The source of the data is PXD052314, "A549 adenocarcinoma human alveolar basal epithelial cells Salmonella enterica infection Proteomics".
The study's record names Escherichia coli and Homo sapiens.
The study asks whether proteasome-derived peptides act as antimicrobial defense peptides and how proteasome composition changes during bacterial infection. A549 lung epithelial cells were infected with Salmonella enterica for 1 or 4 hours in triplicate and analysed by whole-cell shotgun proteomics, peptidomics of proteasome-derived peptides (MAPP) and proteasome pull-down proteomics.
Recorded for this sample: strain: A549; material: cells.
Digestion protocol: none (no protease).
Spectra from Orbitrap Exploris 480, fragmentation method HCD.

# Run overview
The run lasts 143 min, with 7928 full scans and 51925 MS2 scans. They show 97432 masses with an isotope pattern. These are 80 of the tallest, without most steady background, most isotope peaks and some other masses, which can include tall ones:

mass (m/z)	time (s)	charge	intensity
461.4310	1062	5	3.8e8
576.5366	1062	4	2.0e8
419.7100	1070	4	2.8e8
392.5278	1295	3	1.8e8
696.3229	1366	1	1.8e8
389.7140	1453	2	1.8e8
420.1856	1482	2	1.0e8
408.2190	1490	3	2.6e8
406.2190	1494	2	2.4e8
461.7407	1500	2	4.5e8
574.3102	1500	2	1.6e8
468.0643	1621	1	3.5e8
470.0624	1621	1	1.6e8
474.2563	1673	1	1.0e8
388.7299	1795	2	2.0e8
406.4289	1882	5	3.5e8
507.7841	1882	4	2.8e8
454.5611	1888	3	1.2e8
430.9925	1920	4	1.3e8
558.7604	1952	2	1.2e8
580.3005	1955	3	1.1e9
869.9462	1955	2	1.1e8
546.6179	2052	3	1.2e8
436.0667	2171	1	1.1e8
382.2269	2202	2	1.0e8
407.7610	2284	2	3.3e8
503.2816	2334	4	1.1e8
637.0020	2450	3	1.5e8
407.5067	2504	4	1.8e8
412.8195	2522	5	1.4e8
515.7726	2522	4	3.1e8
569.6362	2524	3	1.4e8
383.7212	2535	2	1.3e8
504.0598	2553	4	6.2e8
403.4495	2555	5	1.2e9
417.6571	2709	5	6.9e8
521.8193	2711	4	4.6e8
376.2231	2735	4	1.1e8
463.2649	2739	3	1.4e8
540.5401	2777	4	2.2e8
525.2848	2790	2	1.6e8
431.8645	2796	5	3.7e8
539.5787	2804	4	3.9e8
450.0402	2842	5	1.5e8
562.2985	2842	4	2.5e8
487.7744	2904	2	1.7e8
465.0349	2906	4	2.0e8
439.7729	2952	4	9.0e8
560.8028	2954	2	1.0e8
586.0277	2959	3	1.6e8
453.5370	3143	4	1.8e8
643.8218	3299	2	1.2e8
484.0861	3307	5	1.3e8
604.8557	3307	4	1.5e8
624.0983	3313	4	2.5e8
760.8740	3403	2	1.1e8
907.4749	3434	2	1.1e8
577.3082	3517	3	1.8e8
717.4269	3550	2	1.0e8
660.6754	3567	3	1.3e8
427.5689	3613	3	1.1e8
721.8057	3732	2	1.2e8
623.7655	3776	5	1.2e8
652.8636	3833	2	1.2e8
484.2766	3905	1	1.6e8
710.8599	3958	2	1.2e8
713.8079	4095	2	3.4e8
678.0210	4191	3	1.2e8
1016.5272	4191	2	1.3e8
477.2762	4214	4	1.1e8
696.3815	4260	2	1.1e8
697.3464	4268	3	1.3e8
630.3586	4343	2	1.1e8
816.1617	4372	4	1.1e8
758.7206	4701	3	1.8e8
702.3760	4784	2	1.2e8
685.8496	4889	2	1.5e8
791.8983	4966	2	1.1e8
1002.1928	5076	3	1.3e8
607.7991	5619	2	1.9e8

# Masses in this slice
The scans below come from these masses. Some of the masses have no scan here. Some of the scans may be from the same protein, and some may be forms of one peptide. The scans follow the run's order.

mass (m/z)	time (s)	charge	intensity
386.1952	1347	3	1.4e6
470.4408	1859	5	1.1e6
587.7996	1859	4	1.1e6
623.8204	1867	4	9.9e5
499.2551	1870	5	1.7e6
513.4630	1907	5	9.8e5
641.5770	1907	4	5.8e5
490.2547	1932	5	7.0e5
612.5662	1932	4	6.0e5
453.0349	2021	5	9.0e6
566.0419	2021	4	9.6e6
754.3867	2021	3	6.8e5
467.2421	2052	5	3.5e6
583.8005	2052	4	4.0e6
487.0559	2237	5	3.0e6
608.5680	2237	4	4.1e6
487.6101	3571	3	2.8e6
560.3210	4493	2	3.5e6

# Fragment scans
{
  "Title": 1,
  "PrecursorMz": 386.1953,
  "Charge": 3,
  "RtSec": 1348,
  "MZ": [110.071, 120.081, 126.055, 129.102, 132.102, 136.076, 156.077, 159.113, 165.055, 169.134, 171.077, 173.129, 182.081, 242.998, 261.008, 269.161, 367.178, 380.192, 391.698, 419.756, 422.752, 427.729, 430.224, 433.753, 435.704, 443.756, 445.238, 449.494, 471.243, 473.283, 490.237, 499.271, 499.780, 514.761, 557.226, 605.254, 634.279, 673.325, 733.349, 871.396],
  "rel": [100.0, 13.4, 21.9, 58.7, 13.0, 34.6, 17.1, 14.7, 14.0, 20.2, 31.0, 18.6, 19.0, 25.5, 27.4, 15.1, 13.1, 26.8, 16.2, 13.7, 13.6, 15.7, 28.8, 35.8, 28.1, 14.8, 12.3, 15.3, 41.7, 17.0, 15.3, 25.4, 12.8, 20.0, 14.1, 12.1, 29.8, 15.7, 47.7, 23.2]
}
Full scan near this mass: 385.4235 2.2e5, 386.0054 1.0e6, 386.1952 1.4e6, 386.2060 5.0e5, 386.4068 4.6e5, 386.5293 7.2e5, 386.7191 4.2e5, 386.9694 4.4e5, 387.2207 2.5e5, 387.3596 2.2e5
Candidate: QSSDRLSNHI [secure, 99%]
From: Glucose-6-phosphate 1-dehydrogenase (G6PD, P11413)
Annotation: 132.102 [y(1)], 269.161 [y(2)], 427.729 [y(7) 2+], 471.243 [y(8) 2+], 514.761 [y(9) 2+], 557.226 [b(5)-NH3], 871.396 [b(8)-NH3], 435.704 [b(8)-H2O 2+], 380.192 [precursor-H2O 3+], 110.071 [immonium H]

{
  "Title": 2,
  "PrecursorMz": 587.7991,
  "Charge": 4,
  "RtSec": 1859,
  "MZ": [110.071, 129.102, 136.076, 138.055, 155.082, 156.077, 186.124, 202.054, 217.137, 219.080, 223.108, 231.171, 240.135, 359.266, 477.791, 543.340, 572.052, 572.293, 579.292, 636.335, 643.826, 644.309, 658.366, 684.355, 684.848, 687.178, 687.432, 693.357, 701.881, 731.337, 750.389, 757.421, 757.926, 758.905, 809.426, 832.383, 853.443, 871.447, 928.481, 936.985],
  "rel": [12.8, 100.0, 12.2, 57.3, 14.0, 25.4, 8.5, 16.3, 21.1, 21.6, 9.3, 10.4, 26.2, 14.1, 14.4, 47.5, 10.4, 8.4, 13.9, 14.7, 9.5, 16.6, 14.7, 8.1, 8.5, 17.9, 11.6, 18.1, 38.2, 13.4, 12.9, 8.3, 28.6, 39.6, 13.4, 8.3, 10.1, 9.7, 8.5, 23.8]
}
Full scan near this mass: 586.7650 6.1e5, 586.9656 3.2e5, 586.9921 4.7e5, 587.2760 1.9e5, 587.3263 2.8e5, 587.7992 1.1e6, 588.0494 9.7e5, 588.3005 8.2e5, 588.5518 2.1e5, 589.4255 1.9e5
Candidate: AM[Oxidation]EKPASTNSDDVRDEKVKVL [secure, 99%]
From: Glucose-6-phosphate 1-dehydrogenase (G6PD, P11413)
Annotation: 231.171 [y(2)], 359.266 [y(3)], 543.340 [y(9) 2+], 658.366 [y(11) 2+], 701.881 [y(12) 2+], 758.905 [y(13) 2+], 809.426 [y(14) 2+], 936.985 [y(17) 2+], 219.080 [b(2)], 644.309 [b(6)], 731.337 [b(7)], 832.383 [b(8)], 750.389 [y(13)-NH3 2+], 928.481 [y(17)-NH3 2+], 155.082 [b(2)-CH4SO]

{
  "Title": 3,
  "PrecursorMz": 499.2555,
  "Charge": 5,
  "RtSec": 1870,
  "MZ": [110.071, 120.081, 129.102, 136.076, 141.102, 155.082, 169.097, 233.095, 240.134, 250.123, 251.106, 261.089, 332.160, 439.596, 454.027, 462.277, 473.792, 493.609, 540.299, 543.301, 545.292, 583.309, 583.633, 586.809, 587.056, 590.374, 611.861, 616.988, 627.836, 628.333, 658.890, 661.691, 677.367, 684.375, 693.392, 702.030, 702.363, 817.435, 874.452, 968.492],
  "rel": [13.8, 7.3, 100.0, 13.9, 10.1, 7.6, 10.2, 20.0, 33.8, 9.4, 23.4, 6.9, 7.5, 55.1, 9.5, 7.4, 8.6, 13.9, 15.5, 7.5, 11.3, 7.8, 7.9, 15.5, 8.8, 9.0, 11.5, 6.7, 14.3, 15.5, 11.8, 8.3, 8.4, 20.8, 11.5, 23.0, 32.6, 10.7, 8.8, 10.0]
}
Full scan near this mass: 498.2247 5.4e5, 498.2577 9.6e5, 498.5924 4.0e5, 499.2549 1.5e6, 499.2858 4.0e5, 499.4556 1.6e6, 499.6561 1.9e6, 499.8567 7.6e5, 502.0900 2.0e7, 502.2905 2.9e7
Candidate: MEKPASTNSDDVRDEKVKVLKC [secure, 99%]
From: Glucose-6-phosphate 1-dehydrogenase (G6PD, P11413)
Annotation: 250.123 [y(2)], 462.277 [y(4)], 590.374 [y(5)], 473.792 [y(8) 2+], 658.890 [y(11) 2+], 439.596 [y(11) 3+], 817.435 [y(14) 2+], 545.292 [y(14) 3+], 874.452 [y(15) 2+], 583.309 [y(15) 3+], 616.988 [y(16) 3+], 968.492 [y(17) 2+], 702.030 [y(19) 3+], 261.089 [b(2)], 233.095 [a(2)], 702.363 [y(19) 3+ iso1]

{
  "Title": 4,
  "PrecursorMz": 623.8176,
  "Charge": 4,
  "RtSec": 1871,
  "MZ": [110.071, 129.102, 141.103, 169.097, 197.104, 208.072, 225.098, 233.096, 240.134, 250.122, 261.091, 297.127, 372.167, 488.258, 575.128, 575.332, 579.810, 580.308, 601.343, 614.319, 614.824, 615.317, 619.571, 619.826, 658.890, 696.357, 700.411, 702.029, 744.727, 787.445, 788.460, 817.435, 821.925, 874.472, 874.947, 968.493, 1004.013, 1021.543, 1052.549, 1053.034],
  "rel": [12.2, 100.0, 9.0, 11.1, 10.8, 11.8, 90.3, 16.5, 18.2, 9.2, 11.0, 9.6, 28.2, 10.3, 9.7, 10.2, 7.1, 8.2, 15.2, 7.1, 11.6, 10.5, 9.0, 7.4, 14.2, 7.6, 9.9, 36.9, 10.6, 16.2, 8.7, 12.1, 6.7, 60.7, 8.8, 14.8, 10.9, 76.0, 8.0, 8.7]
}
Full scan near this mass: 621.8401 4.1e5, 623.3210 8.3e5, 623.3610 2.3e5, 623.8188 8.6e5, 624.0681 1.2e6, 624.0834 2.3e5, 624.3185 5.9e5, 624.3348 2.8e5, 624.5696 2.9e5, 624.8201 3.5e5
The same neutral mass as scan 3, at another charge and at about the same time. The peaks in common include that scan's b(2), y(2), y(11) 2+, y(14) 2+, y(17) 2+ and y(19) 3+.
Candidate: MEKPASTNSDDVRDEKVKVLKC [probable, 90%]
From: Glucose-6-phosphate 1-dehydrogenase (G6PD, P11413)
Annotation: 250.122 [y(2)], 658.890 [y(11) 2+], 817.435 [y(14) 2+], 968.493 [y(17) 2+], 1004.013 [y(18) 2+], 1052.549 [y(19) 2+], 702.029 [y(19) 3+], 744.727 [y(20) 3+], 261.091 [b(2)], 233.096 [a(2)]
Likely also present: SHFSSVLAQNR, 2+, precursor 623.32. Ions: 225.098 [b(2)], 372.167 [b(3)], 488.258 [y(4)], 601.343 [y(5)], 700.411 [y(6)], 787.445 [y(7)], 874.472 [y(8)], 1021.543 [y(9)]

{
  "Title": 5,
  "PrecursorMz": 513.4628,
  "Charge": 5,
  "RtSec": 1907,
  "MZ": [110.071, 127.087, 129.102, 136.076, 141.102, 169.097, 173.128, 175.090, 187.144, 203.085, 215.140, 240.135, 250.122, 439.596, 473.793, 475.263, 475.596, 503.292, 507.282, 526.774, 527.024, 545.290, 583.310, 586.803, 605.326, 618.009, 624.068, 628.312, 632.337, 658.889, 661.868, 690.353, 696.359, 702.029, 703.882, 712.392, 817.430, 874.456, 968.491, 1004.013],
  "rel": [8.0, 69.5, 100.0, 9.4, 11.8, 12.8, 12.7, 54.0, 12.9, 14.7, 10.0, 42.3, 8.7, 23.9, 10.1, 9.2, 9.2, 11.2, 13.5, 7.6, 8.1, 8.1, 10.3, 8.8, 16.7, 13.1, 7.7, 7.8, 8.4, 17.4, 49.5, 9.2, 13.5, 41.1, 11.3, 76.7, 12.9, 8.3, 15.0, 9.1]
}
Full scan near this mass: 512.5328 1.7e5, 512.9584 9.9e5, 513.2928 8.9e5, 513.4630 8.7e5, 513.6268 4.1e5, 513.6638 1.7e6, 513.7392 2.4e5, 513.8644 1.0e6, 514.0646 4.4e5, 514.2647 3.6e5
Relative to scan 4, this peptide measures about 71.04 Da heavier. Recurring here: that scan's y(2), y(11) 2+, y(14) 2+, y(17) 2+, y(18) 2+ and y(19) 3+.
Candidate: AMEKPASTNSDDVRDEKVKVLKC [probable, 90%]
From: Glucose-6-phosphate 1-dehydrogenase (G6PD, P11413)
Annotation: 250.122 [y(2)], 473.793 [y(8) 2+], 658.889 [y(11) 2+], 439.596 [y(11) 3+], 817.430 [y(14) 2+], 545.290 [y(14) 3+], 874.456 [y(15) 2+], 583.310 [y(15) 3+], 968.491 [y(17) 2+], 1004.013 [y(18) 2+], 702.029 [y(19) 3+], 203.085 [b(2)], 628.312 [b(6)], 175.090 [a(2)]

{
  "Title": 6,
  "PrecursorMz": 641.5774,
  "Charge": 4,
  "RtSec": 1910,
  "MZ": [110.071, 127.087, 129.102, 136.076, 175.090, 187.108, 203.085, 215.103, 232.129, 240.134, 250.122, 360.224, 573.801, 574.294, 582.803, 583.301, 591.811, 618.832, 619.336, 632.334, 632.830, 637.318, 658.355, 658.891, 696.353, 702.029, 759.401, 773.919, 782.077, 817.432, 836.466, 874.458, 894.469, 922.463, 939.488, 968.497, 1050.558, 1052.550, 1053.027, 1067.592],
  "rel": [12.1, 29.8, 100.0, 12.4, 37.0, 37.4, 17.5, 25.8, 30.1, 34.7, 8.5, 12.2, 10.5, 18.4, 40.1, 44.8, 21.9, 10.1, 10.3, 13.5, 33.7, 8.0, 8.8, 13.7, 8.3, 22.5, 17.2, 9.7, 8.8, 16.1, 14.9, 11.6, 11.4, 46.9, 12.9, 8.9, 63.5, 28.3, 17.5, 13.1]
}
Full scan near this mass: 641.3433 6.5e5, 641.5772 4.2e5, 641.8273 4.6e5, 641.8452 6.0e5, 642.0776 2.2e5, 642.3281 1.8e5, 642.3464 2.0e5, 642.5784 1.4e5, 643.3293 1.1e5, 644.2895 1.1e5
Same neutral mass as scan 5, at another charge and at about the same time. Recurring here: scan 5's b(2), y(2), y(11) 2+, y(14) 2+, y(15) 2+, y(15) 3+, y(17) 2+ and y(19) 3+.
Candidate: AMEKPASTNSDDVRDEKVKVLKC [probable, 90%]
From: Glucose-6-phosphate 1-dehydrogenase (G6PD, P11413)
Annotation: 250.122 [y(2)], 658.891 [y(11) 2+], 773.919 [y(13) 2+], 817.432 [y(14) 2+], 874.458 [y(15) 2+], 583.301 [y(15) 3+], 968.497 [y(17) 2+], 1052.550 [y(19) 2+], 702.029 [y(19) 3+], 203.085 [b(2)], 175.090 [a(2)], 637.318 [precursor-NH3 4+]

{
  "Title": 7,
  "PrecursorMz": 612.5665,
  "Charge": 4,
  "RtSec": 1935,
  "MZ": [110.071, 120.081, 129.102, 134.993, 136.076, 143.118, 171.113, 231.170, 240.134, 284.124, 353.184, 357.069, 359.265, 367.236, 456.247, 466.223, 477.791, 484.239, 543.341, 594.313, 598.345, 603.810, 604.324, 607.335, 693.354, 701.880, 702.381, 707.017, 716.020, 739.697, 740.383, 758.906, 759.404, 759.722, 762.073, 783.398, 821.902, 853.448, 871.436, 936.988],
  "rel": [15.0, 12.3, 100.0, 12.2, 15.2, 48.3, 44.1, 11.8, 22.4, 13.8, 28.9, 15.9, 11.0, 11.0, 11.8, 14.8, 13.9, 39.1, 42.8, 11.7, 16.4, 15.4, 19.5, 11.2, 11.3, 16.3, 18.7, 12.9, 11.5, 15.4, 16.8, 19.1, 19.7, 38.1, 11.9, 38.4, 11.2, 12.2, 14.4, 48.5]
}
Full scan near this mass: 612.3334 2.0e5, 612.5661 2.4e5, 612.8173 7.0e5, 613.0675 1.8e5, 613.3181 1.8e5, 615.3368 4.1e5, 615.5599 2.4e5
Against scan 2, this peptide measures about 99.07 Da heavier. The peaks in common include that scan's y(2), y(3), y(9) 2+, y(12) 2+, y(13) 2+ and y(17) 2+.
Candidate: VAM[Oxidation]EKPASTNSDDVRDEKVKVL [probable, 90%]
From: Glucose-6-phosphate 1-dehydrogenase (G6PD, P11413)
Annotation: 231.170 [y(2)], 359.265 [y(3)], 543.341 [y(9) 2+], 701.880 [y(12) 2+], 758.906 [y(13) 2+], 936.988 [y(17) 2+], 759.722 [y(20) 3+], 783.398 [y(21) 3+], 171.113 [b(2)], 739.697 [b(20) 3+], 143.118 [a(2)], 702.381 [y(12) 2+ iso1], 759.404 [y(13) 2+ iso1]

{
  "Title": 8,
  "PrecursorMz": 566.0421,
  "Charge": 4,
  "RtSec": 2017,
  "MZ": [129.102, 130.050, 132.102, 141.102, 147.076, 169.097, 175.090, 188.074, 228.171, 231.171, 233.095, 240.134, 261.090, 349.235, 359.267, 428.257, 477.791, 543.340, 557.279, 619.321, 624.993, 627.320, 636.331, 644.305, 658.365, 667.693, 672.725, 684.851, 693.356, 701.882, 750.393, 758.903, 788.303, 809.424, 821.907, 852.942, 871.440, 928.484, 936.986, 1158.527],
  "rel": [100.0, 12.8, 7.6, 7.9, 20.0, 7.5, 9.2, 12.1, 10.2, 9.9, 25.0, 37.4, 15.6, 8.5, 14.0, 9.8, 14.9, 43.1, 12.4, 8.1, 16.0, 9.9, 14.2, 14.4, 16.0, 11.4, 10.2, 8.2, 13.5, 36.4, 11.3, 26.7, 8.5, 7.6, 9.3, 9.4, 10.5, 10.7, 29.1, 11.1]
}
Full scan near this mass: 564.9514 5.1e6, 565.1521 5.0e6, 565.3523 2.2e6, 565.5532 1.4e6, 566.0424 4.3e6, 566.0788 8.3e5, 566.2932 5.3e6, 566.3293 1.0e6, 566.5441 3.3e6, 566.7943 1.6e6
Compared with scan 3, the neutral mass is about 231.10 Da lighter. Recurring here: that scan's b(2). Shifted by that mass, divided by the ion's charge: that scan's y(4) to 231.171 (y(2) here), y(5) to 359.267 (y(3) here), y(11) 2+ to 543.340 (y(9) 2+ here), y(14) 2+ to 701.882 (y(12) 2+ here), y(15) 2+ to 758.903 (y(13) 2+ here).
Candidate: MEKPASTNSDDVRDEKVKVL [secure, 99%]
From: Glucose-6-phosphate 1-dehydrogenase (G6PD, P11413)
Annotation: 132.102 [y(1)], 231.171 [y(2)], 359.267 [y(3)], 543.340 [y(9) 2+], 658.365 [y(11) 2+], 701.882 [y(12) 2+], 758.903 [y(13) 2+], 809.424 [y(14) 2+], 852.942 [y(15) 2+], 936.986 [y(17) 2+], 624.993 [y(17) 3+], 667.693 [y(18) 3+], 261.090 [b(2)], 557.279 [b(5)], 644.305 [b(6)], 349.235 [y(6)-H2O 2+], 750.393 [y(13)-NH3 2+], 233.095 [a(2)], 141.102 [int(PA-CO)], 169.097 [int(PA)], 228.171 [int(KV)]

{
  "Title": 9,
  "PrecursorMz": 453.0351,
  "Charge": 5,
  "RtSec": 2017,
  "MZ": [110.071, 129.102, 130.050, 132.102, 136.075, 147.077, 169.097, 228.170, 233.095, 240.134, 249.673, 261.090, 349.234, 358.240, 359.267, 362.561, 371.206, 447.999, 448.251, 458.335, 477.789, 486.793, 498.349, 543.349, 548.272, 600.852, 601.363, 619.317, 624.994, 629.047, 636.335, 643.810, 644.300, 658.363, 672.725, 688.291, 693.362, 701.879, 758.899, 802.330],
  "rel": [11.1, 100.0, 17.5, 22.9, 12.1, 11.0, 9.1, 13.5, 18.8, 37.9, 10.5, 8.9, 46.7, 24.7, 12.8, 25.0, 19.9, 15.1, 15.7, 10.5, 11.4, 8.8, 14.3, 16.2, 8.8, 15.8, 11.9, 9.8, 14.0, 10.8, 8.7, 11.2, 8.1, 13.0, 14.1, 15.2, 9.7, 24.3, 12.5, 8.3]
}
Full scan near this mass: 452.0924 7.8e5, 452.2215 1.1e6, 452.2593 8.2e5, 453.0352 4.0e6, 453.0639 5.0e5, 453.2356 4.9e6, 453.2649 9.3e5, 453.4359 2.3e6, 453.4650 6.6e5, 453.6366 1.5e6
The same neutral mass as scan 8, at another charge and at about the same time. Shared peaks include scan 8's b(2), b(6), y(1), y(3), y(11) 2+, y(12) 2+, y(13) 2+ and y(17) 3+.
Candidate: MEKPASTNSDDVRDEKVKVL [secure, 99%]
From: Glucose-6-phosphate 1-dehydrogenase (G6PD, P11413)
Annotation: 132.102 [y(1)], 359.267 [y(3)], 458.335 [y(4)], 358.240 [y(6) 2+], 362.561 [y(9) 3+], 600.852 [y(10) 2+], 658.363 [y(11) 2+], 701.879 [y(12) 2+], 758.899 [y(13) 2+], 624.994 [y(17) 3+], 261.090 [b(2)], 644.300 [b(6)], 349.234 [y(6)-H2O 2+], 693.362 [y(12)-NH3 2+], 233.095 [a(2)], 371.206 [int(DVR)]

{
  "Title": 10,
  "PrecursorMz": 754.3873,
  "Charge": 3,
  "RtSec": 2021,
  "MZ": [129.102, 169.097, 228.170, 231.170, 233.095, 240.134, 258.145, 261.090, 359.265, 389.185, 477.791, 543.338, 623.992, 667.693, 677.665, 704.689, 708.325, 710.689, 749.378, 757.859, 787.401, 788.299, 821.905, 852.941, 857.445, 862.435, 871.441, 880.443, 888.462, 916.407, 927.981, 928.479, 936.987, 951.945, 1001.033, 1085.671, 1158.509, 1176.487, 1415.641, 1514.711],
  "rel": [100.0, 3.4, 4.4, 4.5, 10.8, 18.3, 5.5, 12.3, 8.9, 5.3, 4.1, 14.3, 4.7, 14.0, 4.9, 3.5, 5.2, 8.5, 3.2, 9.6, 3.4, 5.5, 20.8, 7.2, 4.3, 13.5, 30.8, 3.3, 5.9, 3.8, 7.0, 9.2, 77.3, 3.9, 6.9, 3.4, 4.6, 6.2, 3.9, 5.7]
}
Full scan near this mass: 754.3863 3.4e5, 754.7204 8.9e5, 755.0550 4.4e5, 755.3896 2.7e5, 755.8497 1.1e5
Same neutral mass as scan 8, in a different charge state and at about the same time. The peaks in common include that scan's b(2), y(2), y(3), y(9) 2+, y(15) 2+, y(17) 2+ and y(18) 3+.
Candidate: MEKPASTNSDDVRDEKVKVL [probable, 90%]
From: Glucose-6-phosphate 1-dehydrogenase (G6PD, P11413)
Annotation: 231.170 [y(2)], 359.265 [y(3)], 1085.671 [y(9)], 543.338 [y(9) 2+], 852.941 [y(15) 2+], 888.462 [y(16) 2+], 936.987 [y(17) 2+], 1001.033 [y(18) 2+], 667.693 [y(18) 3+], 261.090 [b(2)], 389.185 [b(3)], 1176.487 [b(11)], 951.945 [b(17) 2+], 927.981 [y(17)-H2O 2+], 928.479 [y(17)-NH3 2+], 233.095 [a(2)]

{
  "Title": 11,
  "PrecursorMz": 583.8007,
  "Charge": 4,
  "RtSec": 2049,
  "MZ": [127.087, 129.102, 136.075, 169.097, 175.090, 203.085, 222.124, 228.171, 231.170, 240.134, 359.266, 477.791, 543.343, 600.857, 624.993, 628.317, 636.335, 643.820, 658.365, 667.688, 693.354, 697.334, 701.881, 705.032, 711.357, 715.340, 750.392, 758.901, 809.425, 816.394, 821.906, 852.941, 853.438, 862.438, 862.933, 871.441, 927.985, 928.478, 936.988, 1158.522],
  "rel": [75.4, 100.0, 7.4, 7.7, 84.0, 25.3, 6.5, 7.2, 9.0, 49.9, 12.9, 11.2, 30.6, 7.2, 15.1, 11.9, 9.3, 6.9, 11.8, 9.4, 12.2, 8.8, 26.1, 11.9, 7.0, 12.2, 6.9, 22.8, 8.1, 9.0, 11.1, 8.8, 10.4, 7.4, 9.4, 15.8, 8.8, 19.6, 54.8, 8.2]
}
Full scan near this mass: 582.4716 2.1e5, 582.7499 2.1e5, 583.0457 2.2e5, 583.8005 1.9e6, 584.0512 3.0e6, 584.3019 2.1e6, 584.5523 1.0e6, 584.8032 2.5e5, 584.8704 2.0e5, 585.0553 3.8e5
Compared with scan 2, the neutral mass is about 15.99 Da lighter. Shared peaks include that scan's y(2), y(3), y(9) 2+, y(11) 2+, y(12) 2+, y(13) 2+, y(14) 2+ and y(17) 2+. Moved by the same mass: scan 2's b(2) to 203.085, b(6) to 628.317, b(7) to 715.340, b(8) to 816.394.
Candidate: AMEKPASTNSDDVRDEKVKVL [secure, 99%]
From: Glucose-6-phosphate 1-dehydrogenase (G6PD, P11413)
Annotation: 231.170 [y(2)], 359.266 [y(3)], 543.343 [y(9) 2+], 600.857 [y(10) 2+], 658.365 [y(11) 2+], 701.881 [y(12) 2+], 758.901 [y(13) 2+], 809.425 [y(14) 2+], 852.941 [y(15) 2+], 936.988 [y(17) 2+], 624.993 [y(17) 3+], 667.688 [y(18) 3+], 203.085 [b(2)], 628.317 [b(6)], 715.340 [b(7)], 816.394 [b(8)], 750.392 [y(13)-NH3 2+], 927.985 [y(17)-H2O 2+], 928.478 [y(17)-NH3 2+], 697.334 [b(7)-H2O], 175.090 [a(2)], 169.097 [int(PA)], 228.171 [int(KV)], 853.438 [y(15) 2+ iso1]

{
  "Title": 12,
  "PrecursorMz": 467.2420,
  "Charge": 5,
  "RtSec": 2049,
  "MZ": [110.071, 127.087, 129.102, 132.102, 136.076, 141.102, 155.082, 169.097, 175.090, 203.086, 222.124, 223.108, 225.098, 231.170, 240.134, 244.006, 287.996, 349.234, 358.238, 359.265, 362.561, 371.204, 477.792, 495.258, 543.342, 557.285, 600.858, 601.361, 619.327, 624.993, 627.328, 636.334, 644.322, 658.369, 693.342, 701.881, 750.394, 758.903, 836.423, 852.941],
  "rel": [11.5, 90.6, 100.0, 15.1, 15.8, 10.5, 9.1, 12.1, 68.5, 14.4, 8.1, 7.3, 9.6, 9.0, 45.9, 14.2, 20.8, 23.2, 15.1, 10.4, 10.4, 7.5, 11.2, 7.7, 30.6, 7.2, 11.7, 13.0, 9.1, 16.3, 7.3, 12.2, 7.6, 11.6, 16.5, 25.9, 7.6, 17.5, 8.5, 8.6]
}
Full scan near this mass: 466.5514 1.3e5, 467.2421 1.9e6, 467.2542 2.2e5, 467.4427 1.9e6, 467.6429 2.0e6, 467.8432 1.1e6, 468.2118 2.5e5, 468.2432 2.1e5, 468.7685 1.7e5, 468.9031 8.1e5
Same neutral mass as scan 11, at another charge and at about the same time. The peaks in common include that scan's y(3), y(9) 2+, y(10) 2+, y(11) 2+, y(12) 2+, y(13) 2+, y(15) 2+ and y(17) 3+.
Candidate: AMEKPASTNSDDVRDEKVKVL [secure, 99%]
From: Glucose-6-phosphate 1-dehydrogenase (G6PD, P11413)
Annotation: 132.102 [y(1)], 231.170 [y(2)], 359.265 [y(3)], 358.238 [y(6) 2+], 543.342 [y(9) 2+], 362.561 [y(9) 3+], 600.858 [y(10) 2+], 658.369 [y(11) 2+], 701.881 [y(12) 2+], 758.903 [y(13) 2+], 852.941 [y(15) 2+], 624.993 [y(17) 3+], 203.086 [b(2)], 349.234 [y(6)-H2O 2+], 750.394 [y(13)-NH3 2+], 175.090 [a(2)], 371.204 [int(DVR)], 601.361 [y(10) 2+ iso1]

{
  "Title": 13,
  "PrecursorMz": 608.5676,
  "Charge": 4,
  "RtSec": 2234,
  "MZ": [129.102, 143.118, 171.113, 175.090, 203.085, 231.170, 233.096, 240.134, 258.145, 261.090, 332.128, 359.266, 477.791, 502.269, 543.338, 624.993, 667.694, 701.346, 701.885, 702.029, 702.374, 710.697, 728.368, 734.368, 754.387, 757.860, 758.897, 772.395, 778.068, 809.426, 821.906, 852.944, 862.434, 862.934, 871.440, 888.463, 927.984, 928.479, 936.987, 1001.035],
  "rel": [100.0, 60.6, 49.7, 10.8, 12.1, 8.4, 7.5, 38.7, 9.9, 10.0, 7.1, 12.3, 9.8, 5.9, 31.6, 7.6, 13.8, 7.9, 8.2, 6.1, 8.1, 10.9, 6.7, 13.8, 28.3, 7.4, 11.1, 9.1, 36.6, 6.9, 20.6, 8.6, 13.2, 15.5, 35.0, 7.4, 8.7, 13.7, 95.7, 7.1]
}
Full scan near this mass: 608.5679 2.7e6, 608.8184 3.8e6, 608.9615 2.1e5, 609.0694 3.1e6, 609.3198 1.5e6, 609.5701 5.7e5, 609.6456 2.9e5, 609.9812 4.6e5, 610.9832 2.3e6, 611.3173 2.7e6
Against scan 7, this peptide measures about 16.00 Da lighter. Shared peaks include that scan's b(2), y(2), y(3), y(9) 2+, y(12) 2+, y(13) 2+ and y(17) 2+. Shifted by that mass, divided by the ion's charge: scan 7's b(20) 3+ to 734.368, y(20) 3+ to 754.387, y(21) 3+ to 778.068.
Candidate: VAMEKPASTNSDDVRDEKVKVL [secure, 99%]
From: Glucose-6-phosphate 1-dehydrogenase (G6PD, P11413)
Annotation: 231.170 [y(2)], 359.266 [y(3)], 543.338 [y(9) 2+], 701.885 [y(12) 2+], 758.897 [y(13) 2+], 809.426 [y(14) 2+], 852.944 [y(15) 2+], 888.463 [y(16) 2+], 936.987 [y(17) 2+], 624.993 [y(17) 3+], 1001.035 [y(18) 2+], 667.694 [y(18) 3+], 754.387 [y(20) 3+], 778.068 [y(21) 3+], 171.113 [b(2)], 734.368 [b(20) 3+], 927.984 [y(17)-H2O 2+], 928.479 [y(17)-NH3 2+], 143.118 [a(2)], 175.090 [int(AM-CO)], 203.085 [int(AM)], 233.096 [int(ME-CO)], 240.134 [int(EK-H2O)], 258.145 [int(EK)], 261.090 [int(ME)], 332.128 [int(AME)]

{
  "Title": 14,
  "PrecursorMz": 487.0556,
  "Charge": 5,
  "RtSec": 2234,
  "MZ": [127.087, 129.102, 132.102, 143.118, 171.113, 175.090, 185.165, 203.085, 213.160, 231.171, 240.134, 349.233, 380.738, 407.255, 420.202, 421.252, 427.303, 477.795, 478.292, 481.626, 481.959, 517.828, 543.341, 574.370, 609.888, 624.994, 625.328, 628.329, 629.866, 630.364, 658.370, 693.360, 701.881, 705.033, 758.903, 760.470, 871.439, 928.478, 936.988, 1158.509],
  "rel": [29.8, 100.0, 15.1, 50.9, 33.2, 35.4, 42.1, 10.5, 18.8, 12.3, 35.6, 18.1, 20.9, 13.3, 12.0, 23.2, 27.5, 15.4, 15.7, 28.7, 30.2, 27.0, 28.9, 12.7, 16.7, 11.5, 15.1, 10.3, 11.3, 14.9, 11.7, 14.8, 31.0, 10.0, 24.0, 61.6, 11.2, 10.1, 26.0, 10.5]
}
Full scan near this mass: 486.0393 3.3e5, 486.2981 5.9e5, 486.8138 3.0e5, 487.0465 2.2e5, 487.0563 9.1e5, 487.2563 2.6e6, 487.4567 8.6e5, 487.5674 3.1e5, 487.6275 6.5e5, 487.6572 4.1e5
Same neutral mass as scan 13, at another charge and at about the same time. Recurring here: that scan's b(2), y(2), y(9) 2+, y(12) 2+, y(13) 2+, y(17) 2+ and y(17) 3+.
Candidate: VAMEKPASTNSDDVRDEKVKVL [probable, 90%]
From: Glucose-6-phosphate 1-dehydrogenase (G6PD, P11413)
Annotation: 132.102 [y(1)], 231.171 [y(2)], 543.341 [y(9) 2+], 658.370 [y(11) 2+], 701.881 [y(12) 2+], 758.903 [y(13) 2+], 936.988 [y(17) 2+], 624.994 [y(17) 3+], 171.113 [b(2)], 213.160 [y(2)-H2O], 349.233 [y(6)-H2O 2+], 928.478 [y(17)-NH3 2+], 143.118 [a(2)], 625.328 [y(17) 3+ iso1]

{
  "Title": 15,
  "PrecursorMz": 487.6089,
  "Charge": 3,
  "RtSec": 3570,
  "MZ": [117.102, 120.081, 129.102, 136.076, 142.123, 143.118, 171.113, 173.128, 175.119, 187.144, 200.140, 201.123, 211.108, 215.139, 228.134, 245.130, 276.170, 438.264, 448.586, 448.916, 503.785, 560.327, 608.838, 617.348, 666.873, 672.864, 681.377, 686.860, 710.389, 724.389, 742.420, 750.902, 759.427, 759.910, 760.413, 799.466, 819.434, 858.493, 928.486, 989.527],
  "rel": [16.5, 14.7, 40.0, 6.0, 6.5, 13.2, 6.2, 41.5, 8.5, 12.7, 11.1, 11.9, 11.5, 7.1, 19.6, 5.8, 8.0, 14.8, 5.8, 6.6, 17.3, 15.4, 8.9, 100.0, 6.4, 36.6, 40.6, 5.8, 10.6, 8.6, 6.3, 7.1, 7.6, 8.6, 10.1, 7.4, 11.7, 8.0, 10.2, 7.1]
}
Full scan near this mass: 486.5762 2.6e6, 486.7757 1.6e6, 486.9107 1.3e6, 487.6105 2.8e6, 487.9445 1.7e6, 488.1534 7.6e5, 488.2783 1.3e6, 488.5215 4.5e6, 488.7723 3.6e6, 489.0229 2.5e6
Candidate: VQNLMVLRFANR [secure, 99%]
From: Glucose-6-phosphate 1-dehydrogenase (G6PD, P11413)
Annotation: 175.119 [y(1)], 438.264 [y(7) 2+], 503.785 [y(8) 2+], 560.327 [y(9) 2+], 617.348 [y(10) 2+], 681.377 [y(11) 2+], 228.134 [b(2)], 759.427 [y(6)-NH3], 858.493 [y(7)-NH3], 989.527 [y(8)-NH3], 608.838 [y(10)-NH3 2+], 672.864 [y(11)-NH3 2+], 211.108 [b(2)-NH3], 200.140 [a(2)], 245.130 [int(LM)], 120.081 [immonium F]

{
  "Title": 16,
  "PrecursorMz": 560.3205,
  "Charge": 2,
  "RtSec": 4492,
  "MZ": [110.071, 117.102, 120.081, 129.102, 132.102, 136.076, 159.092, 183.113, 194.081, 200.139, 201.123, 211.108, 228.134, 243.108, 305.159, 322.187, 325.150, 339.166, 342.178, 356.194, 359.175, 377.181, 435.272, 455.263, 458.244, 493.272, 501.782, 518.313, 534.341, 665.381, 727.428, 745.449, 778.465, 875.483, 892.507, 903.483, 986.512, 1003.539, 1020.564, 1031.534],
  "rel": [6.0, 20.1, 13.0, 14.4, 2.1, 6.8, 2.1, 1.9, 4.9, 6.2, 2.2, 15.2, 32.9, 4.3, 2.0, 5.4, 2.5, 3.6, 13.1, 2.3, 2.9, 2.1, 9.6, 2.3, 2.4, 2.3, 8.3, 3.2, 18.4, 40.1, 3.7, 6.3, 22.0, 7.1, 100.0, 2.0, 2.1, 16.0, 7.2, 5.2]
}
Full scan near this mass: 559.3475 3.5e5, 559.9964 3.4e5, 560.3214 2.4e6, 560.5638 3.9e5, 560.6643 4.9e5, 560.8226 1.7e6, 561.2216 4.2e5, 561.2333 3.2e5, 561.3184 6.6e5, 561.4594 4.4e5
Candidate: VQNLMVLRF [secure, 99%]
From: Glucose-6-phosphate 1-dehydrogenase (G6PD, P11413)
Annotation: 322.187 [y(2)], 435.272 [y(3)], 534.341 [y(4)], 665.381 [y(5)], 778.465 [y(6)], 892.507 [y(7)], 1020.564 [y(8)], 228.134 [b(2)], 342.178 [b(3)], 455.263 [b(4)], 305.159 [y(2)-NH3], 875.483 [y(7)-NH3], 1003.539 [y(8)-NH3], 211.108 [b(2)-NH3], 325.150 [b(3)-NH3], 200.139 [a(2)], 243.108 [int(QN)], 356.194 [int(QNL)], 359.175 [int(NLM)], 458.244 [int(NLMV)], 120.081 [immonium F]

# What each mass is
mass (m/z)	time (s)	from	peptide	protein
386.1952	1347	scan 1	QSSDRLSNHI	G6PD
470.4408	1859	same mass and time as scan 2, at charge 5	AM[Oxidation]EKPASTNSDDVRDEKVKVL	G6PD
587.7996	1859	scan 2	AM[Oxidation]EKPASTNSDDVRDEKVKVL	G6PD
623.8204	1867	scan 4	MEKPASTNSDDVRDEKVKVLKC	G6PD
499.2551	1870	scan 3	MEKPASTNSDDVRDEKVKVLKC	G6PD
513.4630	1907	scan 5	AMEKPASTNSDDVRDEKVKVLKC	G6PD
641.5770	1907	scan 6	AMEKPASTNSDDVRDEKVKVLKC	G6PD
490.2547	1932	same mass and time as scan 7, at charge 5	VAM[Oxidation]EKPASTNSDDVRDEKVKVL	G6PD
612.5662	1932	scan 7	VAM[Oxidation]EKPASTNSDDVRDEKVKVL	G6PD
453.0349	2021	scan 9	MEKPASTNSDDVRDEKVKVL	G6PD
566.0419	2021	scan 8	MEKPASTNSDDVRDEKVKVL	G6PD
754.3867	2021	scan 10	MEKPASTNSDDVRDEKVKVL	G6PD
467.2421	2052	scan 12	AMEKPASTNSDDVRDEKVKVL	G6PD
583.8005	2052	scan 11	AMEKPASTNSDDVRDEKVKVL	G6PD
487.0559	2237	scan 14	VAMEKPASTNSDDVRDEKVKVL	G6PD
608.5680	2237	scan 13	VAMEKPASTNSDDVRDEKVKVL	G6PD
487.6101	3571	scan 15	VQNLMVLRFANR	G6PD
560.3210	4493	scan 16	VQNLMVLRF	G6PD

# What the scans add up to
- Scans 1, 2, 3, 4, 5, 6, 7, 8, 9, 10, 11, 12, 13, 14, 15 and 16: 8 peptides of Glucose-6-phosphate 1-dehydrogenase (G6PD, P11413). These scans cover residues 178-187, 208-219 and 271-294 of its 515 residues.